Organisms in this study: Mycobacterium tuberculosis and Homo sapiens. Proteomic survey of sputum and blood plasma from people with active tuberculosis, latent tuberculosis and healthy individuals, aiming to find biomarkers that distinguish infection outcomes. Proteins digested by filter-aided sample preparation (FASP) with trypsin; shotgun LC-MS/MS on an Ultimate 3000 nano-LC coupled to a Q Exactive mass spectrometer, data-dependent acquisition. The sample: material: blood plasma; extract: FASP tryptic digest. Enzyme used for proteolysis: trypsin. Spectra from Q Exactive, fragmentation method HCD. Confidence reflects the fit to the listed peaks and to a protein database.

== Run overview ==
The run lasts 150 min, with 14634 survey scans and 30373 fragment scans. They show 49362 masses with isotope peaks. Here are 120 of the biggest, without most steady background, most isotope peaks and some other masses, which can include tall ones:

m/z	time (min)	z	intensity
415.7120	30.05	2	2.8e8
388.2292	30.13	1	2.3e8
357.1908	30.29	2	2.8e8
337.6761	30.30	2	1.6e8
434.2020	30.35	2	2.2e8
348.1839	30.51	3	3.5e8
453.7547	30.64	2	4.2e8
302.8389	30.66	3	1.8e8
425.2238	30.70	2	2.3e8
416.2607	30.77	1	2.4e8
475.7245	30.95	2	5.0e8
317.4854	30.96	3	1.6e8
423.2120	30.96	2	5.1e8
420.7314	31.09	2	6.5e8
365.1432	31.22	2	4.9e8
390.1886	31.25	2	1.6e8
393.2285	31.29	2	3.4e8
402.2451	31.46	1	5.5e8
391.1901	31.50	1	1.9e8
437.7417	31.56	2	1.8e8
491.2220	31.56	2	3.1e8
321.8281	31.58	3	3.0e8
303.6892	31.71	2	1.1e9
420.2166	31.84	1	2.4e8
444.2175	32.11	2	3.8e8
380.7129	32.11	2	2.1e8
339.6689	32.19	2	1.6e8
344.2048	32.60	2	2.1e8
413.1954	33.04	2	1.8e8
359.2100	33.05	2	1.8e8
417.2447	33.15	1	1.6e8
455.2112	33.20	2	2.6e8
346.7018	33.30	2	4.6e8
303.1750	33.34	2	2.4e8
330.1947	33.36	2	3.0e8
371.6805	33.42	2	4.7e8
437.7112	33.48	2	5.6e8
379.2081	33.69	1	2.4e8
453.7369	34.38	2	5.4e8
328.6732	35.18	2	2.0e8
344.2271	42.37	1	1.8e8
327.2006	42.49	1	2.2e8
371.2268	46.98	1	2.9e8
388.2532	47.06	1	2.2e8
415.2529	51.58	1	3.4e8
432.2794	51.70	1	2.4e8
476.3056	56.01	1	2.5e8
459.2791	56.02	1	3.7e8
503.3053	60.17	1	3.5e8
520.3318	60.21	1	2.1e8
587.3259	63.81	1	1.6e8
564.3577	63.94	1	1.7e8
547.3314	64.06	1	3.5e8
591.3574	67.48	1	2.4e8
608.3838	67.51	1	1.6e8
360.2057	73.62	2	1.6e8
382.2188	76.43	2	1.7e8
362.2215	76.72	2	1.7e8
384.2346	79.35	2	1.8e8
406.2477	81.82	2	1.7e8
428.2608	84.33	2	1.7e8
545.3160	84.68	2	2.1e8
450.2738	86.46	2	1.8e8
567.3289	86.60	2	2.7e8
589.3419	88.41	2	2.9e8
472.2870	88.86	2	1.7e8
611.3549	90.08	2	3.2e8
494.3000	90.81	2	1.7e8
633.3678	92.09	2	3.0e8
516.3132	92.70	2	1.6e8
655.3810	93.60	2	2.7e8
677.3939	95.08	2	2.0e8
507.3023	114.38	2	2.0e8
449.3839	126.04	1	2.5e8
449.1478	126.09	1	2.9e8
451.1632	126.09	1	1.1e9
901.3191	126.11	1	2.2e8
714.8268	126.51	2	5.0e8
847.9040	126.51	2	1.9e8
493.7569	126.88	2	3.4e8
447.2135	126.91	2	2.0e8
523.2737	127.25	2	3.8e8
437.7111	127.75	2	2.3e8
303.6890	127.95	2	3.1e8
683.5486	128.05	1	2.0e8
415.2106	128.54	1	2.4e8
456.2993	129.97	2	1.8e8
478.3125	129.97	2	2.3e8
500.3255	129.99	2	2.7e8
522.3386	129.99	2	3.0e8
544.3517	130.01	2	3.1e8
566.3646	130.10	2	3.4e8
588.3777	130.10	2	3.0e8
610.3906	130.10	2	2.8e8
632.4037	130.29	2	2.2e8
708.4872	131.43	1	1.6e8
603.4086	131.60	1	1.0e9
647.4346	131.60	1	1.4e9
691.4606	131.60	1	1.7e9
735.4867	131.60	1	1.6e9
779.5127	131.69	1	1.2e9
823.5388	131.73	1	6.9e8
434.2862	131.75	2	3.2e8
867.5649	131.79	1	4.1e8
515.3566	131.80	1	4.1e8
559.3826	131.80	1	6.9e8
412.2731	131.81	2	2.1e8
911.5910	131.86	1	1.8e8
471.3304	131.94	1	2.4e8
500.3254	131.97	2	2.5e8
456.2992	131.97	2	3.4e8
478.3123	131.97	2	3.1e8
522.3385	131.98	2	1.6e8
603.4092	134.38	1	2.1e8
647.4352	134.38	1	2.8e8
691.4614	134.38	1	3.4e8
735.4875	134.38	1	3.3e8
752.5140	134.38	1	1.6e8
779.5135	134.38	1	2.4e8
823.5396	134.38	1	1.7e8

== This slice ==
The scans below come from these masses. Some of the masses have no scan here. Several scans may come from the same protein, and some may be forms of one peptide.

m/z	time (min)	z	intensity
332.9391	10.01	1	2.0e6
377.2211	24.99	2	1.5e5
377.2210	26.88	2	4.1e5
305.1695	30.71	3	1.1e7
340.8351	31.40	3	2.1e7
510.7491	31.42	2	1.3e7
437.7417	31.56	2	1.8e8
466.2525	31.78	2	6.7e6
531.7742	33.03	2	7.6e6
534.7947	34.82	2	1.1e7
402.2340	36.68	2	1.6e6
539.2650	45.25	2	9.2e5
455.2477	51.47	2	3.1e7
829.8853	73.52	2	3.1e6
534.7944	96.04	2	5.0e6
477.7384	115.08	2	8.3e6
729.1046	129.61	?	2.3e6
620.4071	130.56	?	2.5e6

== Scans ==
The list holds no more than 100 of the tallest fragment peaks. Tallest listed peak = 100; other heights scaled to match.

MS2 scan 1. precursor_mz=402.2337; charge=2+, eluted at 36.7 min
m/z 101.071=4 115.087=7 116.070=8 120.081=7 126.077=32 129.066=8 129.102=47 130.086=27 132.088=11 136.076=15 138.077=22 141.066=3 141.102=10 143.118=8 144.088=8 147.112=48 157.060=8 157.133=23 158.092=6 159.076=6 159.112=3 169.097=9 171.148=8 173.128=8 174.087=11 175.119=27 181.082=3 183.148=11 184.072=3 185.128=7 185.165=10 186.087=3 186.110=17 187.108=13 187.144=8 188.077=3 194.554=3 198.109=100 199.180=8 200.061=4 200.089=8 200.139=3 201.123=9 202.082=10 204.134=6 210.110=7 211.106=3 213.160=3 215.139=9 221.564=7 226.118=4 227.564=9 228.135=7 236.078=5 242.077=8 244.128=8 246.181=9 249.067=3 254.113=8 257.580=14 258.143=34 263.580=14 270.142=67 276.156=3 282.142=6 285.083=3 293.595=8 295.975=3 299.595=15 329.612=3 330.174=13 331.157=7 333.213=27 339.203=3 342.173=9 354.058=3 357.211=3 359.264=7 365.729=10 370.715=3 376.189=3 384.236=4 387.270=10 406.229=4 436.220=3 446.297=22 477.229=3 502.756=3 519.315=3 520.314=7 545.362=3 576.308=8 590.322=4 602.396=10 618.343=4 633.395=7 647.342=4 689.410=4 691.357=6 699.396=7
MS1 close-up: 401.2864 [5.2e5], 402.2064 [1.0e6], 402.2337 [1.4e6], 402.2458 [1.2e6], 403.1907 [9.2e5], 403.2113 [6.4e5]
Proposed sequence: NSGVISVK
ID confidence: 98%
Source protein: Copine-3 (CPNE3, O75131)
Peak annotations: 129.102 [y1-H2O] | 130.086 [y1-NH3] | 147.112 [y1] | 174.087 [a2] | 184.072 [b2-H2O] | 202.082 [b2] | 215.139 [y4-NH3++] | 242.077 [b3-NH3] | 246.181 [y2] | 333.213 [y3] | 446.297 [y4] | 545.362 [y5] | 689.410 [y7]

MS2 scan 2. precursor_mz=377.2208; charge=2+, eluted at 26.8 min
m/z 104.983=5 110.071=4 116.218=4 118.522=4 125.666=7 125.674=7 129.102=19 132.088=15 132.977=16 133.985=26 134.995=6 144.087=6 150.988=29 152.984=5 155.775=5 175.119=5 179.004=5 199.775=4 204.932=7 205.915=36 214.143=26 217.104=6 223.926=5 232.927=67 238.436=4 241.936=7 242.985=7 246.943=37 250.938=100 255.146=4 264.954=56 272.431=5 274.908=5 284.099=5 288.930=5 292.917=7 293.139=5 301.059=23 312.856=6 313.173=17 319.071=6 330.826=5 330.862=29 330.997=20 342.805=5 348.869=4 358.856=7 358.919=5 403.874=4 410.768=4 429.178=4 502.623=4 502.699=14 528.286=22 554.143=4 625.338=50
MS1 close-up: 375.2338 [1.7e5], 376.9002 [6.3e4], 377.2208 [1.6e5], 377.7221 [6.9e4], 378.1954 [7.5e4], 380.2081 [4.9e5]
Proposed sequence: KPGQAPR
ID confidence: 45%
Source protein: Immunoglobulin kappa variable 3-20 (IGKV3-20, P01619) (or a close relative), if the peptide is right
Peak annotations: 175.119 [y1] | 255.146 [y2-NH3] | 313.173 [y6++] | 528.286 [y5] | 625.338 [y6]

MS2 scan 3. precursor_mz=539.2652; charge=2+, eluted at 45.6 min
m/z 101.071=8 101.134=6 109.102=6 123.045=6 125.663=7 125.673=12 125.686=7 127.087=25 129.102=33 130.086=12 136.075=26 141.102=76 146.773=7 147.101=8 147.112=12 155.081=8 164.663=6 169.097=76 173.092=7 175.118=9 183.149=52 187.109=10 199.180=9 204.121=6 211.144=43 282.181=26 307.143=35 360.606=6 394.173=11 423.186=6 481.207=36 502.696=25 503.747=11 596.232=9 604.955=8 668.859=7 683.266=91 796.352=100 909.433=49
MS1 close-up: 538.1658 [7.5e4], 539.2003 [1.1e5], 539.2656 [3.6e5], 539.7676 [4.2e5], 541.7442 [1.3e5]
Proposed sequence: APILSDSSC[+57.0215]K
ID confidence: 99%
Source protein: Serine protease 1 (PRSS1, P00760, Bos taurus), a common contaminant
Peak annotations: 129.102 [y1-H2O] | 130.086 [y1-NH3] | 141.102 [a2] | 147.112 [y1] | 169.097 [b2] | 183.149 [int(PI-CO)] | 211.144 [int(PI)] | 282.181 [b3] | 307.143 [y2] | 394.173 [y3] | 481.207 [y4] | 503.747 [y9++] | 596.232 [y5] | 683.266 [y6] | 796.352 [y7] | 909.433 [y8]

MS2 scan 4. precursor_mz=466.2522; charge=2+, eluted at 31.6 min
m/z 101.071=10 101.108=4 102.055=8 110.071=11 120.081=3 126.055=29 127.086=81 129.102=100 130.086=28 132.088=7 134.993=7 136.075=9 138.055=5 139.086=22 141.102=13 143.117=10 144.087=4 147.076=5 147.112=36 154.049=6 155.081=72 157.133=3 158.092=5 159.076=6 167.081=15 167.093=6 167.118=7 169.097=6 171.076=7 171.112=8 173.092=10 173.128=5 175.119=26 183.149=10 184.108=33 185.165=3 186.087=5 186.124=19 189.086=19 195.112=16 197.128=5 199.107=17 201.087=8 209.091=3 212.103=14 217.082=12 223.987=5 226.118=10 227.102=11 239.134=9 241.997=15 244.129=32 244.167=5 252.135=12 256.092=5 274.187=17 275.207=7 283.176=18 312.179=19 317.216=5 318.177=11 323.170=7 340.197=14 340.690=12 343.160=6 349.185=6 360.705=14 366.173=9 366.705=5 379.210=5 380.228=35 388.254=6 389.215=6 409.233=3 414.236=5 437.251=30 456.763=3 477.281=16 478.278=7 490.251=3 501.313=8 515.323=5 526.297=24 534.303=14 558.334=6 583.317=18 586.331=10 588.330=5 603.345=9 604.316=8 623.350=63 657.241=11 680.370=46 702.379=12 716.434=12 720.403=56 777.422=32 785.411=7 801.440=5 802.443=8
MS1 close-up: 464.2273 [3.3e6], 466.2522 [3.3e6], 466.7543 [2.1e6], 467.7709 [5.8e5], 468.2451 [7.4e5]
Proposed sequence: GPPGPPGPAGK
ID confidence: 98%
Source protein: Collagen alpha-1(I) chain (COL1A1, P02452) (or a close relative)
Peak annotations: 101.108 [immonium K] | 127.086 [a2] | 129.102 [y1-H2O] | 130.086 [y1-NH3] | 147.112 [y1] | 155.081 [b2] | 186.124 [y2-H2O] | 226.118 [int(GPA)] | 252.135 [b3] | 312.179 [y7++] | 323.170 [int(PGPA)] | 340.690 [y8++] | 349.185 [int(PPGP)] | 389.215 [y9++] | 526.297 [y6] | 623.350 [y7] | 680.370 [y8] | 777.422 [y9]

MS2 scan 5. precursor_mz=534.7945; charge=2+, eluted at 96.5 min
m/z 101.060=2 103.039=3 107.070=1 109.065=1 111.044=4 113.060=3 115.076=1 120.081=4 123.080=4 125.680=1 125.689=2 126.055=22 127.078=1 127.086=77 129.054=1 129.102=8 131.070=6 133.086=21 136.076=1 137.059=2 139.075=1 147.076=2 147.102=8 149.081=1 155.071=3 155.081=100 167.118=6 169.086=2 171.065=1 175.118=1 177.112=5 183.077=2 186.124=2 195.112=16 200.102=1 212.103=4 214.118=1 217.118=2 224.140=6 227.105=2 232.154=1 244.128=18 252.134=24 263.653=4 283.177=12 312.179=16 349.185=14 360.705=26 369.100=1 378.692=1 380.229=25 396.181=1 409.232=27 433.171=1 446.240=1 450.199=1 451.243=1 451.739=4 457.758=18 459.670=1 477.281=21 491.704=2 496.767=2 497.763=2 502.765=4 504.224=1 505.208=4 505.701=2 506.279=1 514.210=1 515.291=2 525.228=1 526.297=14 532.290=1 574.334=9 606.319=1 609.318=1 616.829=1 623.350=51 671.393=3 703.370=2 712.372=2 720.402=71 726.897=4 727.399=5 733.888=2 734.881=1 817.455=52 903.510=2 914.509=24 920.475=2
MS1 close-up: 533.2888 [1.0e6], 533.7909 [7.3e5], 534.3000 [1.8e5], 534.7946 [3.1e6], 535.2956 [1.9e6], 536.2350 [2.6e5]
Proposed sequence: no reliable match

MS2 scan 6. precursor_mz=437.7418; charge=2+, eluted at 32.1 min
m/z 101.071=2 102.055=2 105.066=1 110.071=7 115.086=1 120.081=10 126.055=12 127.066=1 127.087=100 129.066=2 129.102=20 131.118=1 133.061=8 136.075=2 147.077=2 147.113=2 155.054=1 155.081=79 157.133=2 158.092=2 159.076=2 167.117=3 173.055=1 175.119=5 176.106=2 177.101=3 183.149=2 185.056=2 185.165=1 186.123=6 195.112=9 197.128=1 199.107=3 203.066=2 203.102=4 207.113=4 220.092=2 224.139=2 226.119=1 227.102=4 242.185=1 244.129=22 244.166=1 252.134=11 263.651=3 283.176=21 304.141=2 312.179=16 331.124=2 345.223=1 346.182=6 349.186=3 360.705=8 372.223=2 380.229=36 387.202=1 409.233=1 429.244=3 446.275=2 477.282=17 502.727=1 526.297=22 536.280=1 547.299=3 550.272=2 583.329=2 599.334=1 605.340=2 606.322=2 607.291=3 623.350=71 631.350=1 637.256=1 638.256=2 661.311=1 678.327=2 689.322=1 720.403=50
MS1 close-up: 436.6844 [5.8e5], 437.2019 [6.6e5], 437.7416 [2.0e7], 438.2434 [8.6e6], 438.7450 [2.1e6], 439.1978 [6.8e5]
Compared with scan 4, the neutral mass is about 57.02 Da lighter. Recurring here: scan 4's y1, y6, y7 and y7++. Moved by the same mass: scan 4's b3 to 195.112 (b2 here).
Proposed sequence: PPGPPGPAGK
ID confidence: 99%
Source protein: Collagen alpha-1(I) chain (COL1A1, P02452) (or a close relative)
Peak annotations: 129.102 [y1-H2O] | 147.113 [y1] | 167.117 [a2] | 177.101 [b2-H2O] | 186.123 [y2-H2O] | 195.112 [b2] | 224.139 [a3] | 226.119 [int(GPA)] | 252.134 [b3] | 263.651 [y6++] | 312.179 [y7++] | 349.186 [b4] | 372.223 [y4] | 429.244 [y5] | 526.297 [y6] | 606.322 [y7-NH3] | 623.350 [y7]

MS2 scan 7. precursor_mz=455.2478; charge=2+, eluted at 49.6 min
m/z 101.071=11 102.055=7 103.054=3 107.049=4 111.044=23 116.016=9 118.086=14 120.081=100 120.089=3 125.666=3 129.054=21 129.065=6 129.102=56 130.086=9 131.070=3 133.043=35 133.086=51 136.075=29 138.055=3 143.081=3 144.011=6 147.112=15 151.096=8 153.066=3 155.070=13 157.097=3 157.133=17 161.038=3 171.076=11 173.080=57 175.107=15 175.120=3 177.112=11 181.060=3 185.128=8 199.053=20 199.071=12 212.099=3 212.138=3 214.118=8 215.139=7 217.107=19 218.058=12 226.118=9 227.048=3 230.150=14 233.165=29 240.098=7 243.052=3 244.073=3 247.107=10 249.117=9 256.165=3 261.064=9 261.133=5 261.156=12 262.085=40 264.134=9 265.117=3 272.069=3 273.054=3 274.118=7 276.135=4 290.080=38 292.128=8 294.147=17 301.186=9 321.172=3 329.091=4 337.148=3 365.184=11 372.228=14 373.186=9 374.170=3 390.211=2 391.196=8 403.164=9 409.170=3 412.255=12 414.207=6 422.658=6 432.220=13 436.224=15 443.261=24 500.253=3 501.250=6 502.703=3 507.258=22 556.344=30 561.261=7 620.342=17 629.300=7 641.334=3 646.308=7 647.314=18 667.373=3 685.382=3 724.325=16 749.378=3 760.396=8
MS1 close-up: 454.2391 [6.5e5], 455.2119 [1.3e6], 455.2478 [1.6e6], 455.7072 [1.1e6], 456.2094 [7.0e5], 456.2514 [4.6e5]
Proposed sequence: none found

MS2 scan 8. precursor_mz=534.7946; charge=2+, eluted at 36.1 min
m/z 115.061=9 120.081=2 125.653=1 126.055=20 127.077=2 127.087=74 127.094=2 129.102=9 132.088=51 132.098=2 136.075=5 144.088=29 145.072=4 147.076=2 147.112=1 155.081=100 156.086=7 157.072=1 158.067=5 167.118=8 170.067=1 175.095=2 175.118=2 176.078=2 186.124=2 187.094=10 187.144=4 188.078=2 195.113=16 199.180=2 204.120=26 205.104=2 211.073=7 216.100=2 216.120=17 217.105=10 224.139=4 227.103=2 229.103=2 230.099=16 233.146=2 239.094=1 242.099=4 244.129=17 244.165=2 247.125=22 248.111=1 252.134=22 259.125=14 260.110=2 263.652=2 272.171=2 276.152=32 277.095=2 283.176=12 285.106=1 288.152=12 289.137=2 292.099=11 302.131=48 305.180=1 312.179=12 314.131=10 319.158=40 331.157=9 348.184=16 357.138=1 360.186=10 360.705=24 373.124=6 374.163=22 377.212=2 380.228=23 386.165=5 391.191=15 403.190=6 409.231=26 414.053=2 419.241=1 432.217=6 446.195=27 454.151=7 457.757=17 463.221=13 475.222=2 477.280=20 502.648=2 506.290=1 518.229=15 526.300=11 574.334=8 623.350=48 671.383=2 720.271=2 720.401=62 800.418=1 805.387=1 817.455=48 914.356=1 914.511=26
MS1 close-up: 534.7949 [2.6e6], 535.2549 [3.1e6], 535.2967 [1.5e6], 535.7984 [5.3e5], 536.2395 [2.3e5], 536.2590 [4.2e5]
Proposed sequence: no confident match

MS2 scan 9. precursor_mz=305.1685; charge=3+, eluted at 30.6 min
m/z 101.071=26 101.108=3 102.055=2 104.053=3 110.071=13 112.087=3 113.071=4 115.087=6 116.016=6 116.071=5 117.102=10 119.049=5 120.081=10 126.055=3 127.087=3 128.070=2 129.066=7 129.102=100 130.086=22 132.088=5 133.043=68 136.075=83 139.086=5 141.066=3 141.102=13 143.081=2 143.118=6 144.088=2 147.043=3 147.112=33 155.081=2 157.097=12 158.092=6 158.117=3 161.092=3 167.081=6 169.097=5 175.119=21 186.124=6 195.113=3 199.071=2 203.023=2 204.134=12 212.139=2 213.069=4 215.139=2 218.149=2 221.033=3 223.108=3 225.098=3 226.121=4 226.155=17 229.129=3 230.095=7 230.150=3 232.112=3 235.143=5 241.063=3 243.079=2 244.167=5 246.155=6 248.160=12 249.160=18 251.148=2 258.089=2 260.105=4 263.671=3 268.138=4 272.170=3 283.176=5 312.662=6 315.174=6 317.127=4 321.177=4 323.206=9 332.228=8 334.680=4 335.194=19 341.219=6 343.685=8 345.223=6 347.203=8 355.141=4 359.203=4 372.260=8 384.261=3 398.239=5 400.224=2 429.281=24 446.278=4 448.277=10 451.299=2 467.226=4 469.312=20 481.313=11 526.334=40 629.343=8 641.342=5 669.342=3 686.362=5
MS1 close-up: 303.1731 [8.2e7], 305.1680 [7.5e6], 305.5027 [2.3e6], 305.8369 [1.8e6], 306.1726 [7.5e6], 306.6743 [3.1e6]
Proposed sequence: AGVC[+57.0215]PPK[+57.0215]K
ID confidence: 75%
Source protein: Antileukoproteinase (SLPI, P03973), if the peptide is right
Peak annotations: 101.071 [a2] | 101.108 [immonium K] | 129.066 [b2] | 129.102 [y1-H2O] | 130.086 [y1-NH3] | 133.043 [immonium C(cam)] | 147.112 [y1] | 263.671 [y4++] | 332.228 [y2] | 343.685 [y5++] | 429.281 [y3] | 526.334 [y4] | 669.342 [y5-NH3] | 686.362 [y5]

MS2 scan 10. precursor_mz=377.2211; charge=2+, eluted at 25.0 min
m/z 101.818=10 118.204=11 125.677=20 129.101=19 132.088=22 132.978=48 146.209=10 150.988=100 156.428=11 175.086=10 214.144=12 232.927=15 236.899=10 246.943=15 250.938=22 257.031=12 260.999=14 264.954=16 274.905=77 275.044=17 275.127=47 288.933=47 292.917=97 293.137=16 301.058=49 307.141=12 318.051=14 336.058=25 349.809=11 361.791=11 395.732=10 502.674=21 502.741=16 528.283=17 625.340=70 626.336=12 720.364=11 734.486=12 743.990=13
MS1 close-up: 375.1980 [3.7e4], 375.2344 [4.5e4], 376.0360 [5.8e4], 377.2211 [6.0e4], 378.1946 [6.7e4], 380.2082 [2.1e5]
Proposed sequence: KPGQAPR
ID confidence: 55%
Source protein: Immunoglobulin kappa variable 3-20 (IGKV3-20, P01619) (or a close relative), if the peptide is right
Peak annotations: 528.283 [y5] | 625.340 [y6]

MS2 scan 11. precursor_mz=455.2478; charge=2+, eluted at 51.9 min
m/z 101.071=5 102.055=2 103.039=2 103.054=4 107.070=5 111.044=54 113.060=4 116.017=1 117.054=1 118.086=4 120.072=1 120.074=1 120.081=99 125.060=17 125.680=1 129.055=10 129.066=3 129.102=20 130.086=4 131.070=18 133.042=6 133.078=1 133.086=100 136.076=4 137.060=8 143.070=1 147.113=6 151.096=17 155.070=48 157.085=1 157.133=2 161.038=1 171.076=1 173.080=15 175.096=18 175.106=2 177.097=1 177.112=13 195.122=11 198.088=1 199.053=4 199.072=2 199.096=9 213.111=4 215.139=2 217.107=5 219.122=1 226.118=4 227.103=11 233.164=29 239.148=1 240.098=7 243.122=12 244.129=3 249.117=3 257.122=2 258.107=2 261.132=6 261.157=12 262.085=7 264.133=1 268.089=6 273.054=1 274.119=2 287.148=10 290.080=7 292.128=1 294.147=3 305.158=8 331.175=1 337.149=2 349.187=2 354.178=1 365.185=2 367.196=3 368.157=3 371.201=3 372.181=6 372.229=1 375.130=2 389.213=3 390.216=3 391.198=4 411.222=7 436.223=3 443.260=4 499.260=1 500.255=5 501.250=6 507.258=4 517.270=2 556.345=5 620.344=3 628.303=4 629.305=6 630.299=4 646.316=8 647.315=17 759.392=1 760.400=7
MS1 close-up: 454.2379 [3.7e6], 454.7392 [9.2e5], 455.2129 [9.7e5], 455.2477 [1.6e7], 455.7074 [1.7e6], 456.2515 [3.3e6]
Proposed sequence: no confident match

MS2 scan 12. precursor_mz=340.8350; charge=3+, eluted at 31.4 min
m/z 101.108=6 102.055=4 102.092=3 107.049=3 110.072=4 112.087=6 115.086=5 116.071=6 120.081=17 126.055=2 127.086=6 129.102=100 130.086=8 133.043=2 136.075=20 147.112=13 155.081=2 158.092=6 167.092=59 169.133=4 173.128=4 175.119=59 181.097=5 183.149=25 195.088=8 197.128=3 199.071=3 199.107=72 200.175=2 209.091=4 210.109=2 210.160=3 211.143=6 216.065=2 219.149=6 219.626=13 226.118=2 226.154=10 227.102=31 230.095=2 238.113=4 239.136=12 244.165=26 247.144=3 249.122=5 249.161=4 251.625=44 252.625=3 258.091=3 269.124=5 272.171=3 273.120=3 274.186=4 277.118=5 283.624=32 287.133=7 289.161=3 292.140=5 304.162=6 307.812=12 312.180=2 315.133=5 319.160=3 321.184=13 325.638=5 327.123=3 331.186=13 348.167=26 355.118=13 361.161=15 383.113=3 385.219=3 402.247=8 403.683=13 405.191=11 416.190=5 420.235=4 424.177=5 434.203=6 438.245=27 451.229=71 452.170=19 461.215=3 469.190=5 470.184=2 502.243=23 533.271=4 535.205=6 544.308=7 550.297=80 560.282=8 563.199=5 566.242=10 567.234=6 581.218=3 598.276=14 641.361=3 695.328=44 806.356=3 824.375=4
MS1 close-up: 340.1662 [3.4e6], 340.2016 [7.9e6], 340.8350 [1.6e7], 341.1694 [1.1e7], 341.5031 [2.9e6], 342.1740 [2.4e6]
Proposed sequence: VPEPC[+57.0215]H[+57.0215]PK
ID confidence: 90%
Source protein: Cornifin-A (SPRR1A, P35321) (or a close relative)
Peak annotations: 101.108 [immonium K] | 102.055 [immonium E] | 110.072 [immonium H] | 129.102 [y1-H2O] | 130.086 [y1-NH3] | 133.043 [immonium C(cam)] | 147.112 [y1] | 169.133 [a2] | 197.128 [b2] | 219.626 [y3++] | 226.154 [y2-H2O] | 244.165 [y2] | 307.812 [y7+++] | 348.167 [y5++] | 403.683 [y6-H2O++] | 420.235 [y3-H2O] | 438.245 [y3] | 461.215 [y7++] | 598.276 [y4] | 695.328 [y5] | 806.356 [y6-H2O] | 824.375 [y6]

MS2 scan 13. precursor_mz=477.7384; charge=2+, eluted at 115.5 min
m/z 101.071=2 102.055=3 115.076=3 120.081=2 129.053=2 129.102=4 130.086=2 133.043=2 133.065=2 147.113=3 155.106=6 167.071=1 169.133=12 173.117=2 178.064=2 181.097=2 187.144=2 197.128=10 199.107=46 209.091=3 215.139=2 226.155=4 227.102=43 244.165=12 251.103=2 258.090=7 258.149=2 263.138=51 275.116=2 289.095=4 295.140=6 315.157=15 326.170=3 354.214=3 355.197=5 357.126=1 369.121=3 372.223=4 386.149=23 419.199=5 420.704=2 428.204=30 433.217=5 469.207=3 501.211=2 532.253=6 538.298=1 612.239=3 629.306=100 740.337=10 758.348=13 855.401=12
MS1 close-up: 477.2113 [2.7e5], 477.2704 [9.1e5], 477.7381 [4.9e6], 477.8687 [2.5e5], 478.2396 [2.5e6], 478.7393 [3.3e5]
Proposed sequence: VPEPC[+57.0215]QPK
ID confidence: 99%
Source protein: Cornifin-A (SPRR1A, P35321) (or a close relative)
Peak annotations: 101.071 [immonium Q] | 102.055 [immonium E] | 129.102 [y1-H2O] | 130.086 [y1-NH3] | 133.043 [immonium C(cam)] | 147.113 [y1] | 169.133 [a2] | 197.128 [b2] | 199.107 [int(PE-CO)] | 209.091 [int(PE-H2O)] | 226.155 [y2-H2O] | 227.102 [int(PE)] | 244.165 [y2] | 258.090 [int(PC[+57.0215])] | 289.095 [int(C[+57.0215]Q)] | 315.157 [y5++] | 326.170 [b3] | 354.214 [y3-H2O] | 355.197 [y3-NH3] | 372.223 [y3] | 386.149 [int(PC[+57.0215]Q)] | 419.199 [y7-H2O++] | 428.204 [y7++] | 532.253 [y4] | 612.239 [int(PEPC[+57.0215]Q)] | 629.306 [y5] | 740.337 [y6-H2O] | 758.348 [y6] | 855.401 [y7]

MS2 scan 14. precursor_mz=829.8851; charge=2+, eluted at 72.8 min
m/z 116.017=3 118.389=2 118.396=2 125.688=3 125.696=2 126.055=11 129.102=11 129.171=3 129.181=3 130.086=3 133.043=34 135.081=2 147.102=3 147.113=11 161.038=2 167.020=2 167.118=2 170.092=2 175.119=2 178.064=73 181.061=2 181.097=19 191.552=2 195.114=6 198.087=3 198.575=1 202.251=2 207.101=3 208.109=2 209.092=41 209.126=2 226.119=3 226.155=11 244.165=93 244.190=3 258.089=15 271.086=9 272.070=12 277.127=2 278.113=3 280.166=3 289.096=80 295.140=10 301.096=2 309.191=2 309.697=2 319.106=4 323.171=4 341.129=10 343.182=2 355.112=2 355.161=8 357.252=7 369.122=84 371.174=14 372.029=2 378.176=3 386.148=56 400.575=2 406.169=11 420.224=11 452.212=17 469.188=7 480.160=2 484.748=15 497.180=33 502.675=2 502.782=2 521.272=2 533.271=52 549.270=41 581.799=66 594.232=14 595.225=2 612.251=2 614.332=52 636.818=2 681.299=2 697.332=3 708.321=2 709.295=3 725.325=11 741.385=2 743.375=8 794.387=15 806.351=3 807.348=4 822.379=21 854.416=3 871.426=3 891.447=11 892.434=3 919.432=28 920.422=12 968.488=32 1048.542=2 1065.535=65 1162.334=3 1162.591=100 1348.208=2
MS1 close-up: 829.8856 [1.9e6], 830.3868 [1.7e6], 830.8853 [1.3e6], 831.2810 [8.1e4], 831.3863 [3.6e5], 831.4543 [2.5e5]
Proposed sequence: [-17.0265]-QPC[+57.0215]QPPPQEPC[+57.0215]IPK
ID confidence: 99%
Source protein: Cornifin-A (SPRR1A, P35321) (or a close relative)
Peak annotations: 129.102 [y1-H2O] | 130.086 [y1-NH3] | 133.043 [immonium C(cam)] | 147.113 [y1] | 167.118 [int(PP-CO)] | 181.097 [a2] | 195.114 [int(PP)] | 209.092 [b2] | 226.119 [int(QP)] | 226.155 [y2-H2O] | 244.165 [y2] | 258.089 [int(PC[+57.0215])] | 289.096 [int(C[+57.0215]Q)] | 323.171 [int(QPP)] | 341.129 [a3] | 355.161 [int(PQE)] | 357.252 [y3] | 369.122 [b3] | 371.174 [int(PC[+57.0215]I)] | 386.148 [int(PC[+57.0215]Q)] | 420.224 [int(QPPP)] | 452.212 [int(PPQE)] | 469.188 [a4] | 484.748 [y8++] | 497.180 [b4] | 533.271 [y9++] | 581.799 [y10++] | 594.232 [b5] | 614.332 [y5] | 636.818 [y11-H2O++] | 709.295 [int(PPQEPC[+57.0215])] | 725.325 [int(PQEPC[+57.0215]I)] | 743.375 [y6] | 854.416 [y7-NH3] | 871.426 [y7] | 968.488 [y8] | 1065.535 [y9] | 1162.591 [y10]

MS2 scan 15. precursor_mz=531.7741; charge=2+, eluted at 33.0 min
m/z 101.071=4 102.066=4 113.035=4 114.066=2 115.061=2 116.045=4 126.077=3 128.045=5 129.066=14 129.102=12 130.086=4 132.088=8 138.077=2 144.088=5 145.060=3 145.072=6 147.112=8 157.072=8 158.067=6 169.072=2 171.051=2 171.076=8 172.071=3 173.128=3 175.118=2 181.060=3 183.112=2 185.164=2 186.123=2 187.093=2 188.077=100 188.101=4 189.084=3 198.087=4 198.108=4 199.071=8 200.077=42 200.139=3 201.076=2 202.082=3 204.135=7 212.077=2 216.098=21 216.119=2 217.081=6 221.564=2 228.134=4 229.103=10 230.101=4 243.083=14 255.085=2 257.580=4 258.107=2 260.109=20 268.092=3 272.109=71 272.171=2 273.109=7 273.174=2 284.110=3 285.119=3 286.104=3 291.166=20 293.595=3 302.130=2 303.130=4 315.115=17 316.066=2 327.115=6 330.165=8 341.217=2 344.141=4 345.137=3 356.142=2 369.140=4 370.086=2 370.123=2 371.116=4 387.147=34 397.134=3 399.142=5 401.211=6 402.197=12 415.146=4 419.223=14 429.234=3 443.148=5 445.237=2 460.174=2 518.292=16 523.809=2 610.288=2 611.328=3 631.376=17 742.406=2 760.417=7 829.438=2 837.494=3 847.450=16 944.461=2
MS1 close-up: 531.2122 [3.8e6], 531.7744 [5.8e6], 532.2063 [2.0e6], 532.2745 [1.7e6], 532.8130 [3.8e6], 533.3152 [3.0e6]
Proposed sequence: TNSELVQSGK
ID confidence: 99%
Source protein: Keratin, type I cytoskeletal 14 (KRT14, P02533) (or a close relative), a common contaminant
Peak annotations: 101.071 [immonium Q] | 129.102 [y1-H2O] | 130.086 [y1-NH3] | 147.112 [y1] | 186.123 [y2-H2O] | 188.101 [a2] | 198.087 [b2-H2O] | 199.071 [b2-NH3] | 204.135 [y2] | 216.098 [b2] | 285.119 [b3-H2O] | 286.104 [b3-NH3] | 291.166 [y3] | 303.130 [b3] | 330.165 [int(SEL)] | 341.217 [int(LVQ)] | 401.211 [y4-H2O] | 402.197 [y4-NH3] | 415.146 [b4-NH3] | 419.223 [y4] | 429.234 [int(SELV)] | 518.292 [y5] | 631.376 [y6] | 742.406 [y7-H2O] | 760.417 [y7] | 829.438 [y8-H2O] | 847.450 [y8] | 944.461 [y9-NH3]

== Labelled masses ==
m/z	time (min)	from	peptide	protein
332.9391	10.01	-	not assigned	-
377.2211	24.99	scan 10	KPGQAPR (uncertain)	IGKV3-20 (or a close relative), if the peptide is right
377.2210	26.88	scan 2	KPGQAPR (only a guess)	IGKV3-20 (or a close relative), if the peptide is right
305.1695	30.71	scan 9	AGVC[+57.0215]PPK[+57.0215]K (uncertain)	SLPI, if the peptide is right
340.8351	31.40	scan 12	VPEPC[+57.0215]H[+57.0215]PK	SPRR1A (or a close relative)
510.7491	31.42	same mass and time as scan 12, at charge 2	VPEPC[+57.0215]H[+57.0215]PK	SPRR1A (or a close relative)
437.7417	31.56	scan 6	PPGPPGPAGK	COL1A1 (or a close relative)
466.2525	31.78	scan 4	GPPGPPGPAGK	COL1A1 (or a close relative)
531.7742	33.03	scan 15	TNSELVQSGK	KRT14 (or a close relative), a contaminant
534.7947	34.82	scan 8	not assigned	-
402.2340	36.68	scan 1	NSGVISVK	CPNE3
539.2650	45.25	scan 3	APILSDSSC[+57.0215]K	PRSS1 of Bos taurus, a contaminant
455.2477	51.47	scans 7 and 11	probably an ethoxylated polymer, one of a series 44.026 Da apart in neutral mass	-
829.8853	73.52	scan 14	[-17.0265]-QPC[+57.0215]QPPPQEPC[+57.0215]IPK	SPRR1A (or a close relative)
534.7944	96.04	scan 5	not assigned	-
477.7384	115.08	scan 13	VPEPC[+57.0215]QPK	SPRR1A (or a close relative)
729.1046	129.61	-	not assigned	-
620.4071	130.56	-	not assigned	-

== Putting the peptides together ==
- Scans 4 and 6: 2 peptides of Collagen alpha-1(I) chain (COL1A1, P02452). These scans cover residues 893-903 of its 1464 residues. Each could also come from a close relative.
- Scans 12, 13 and 14: 3 peptides of Cornifin-A (SPRR1A, P35321). These scans cover residues 23-36 and 45-60 of its 89 residues. Each could also come from a close relative.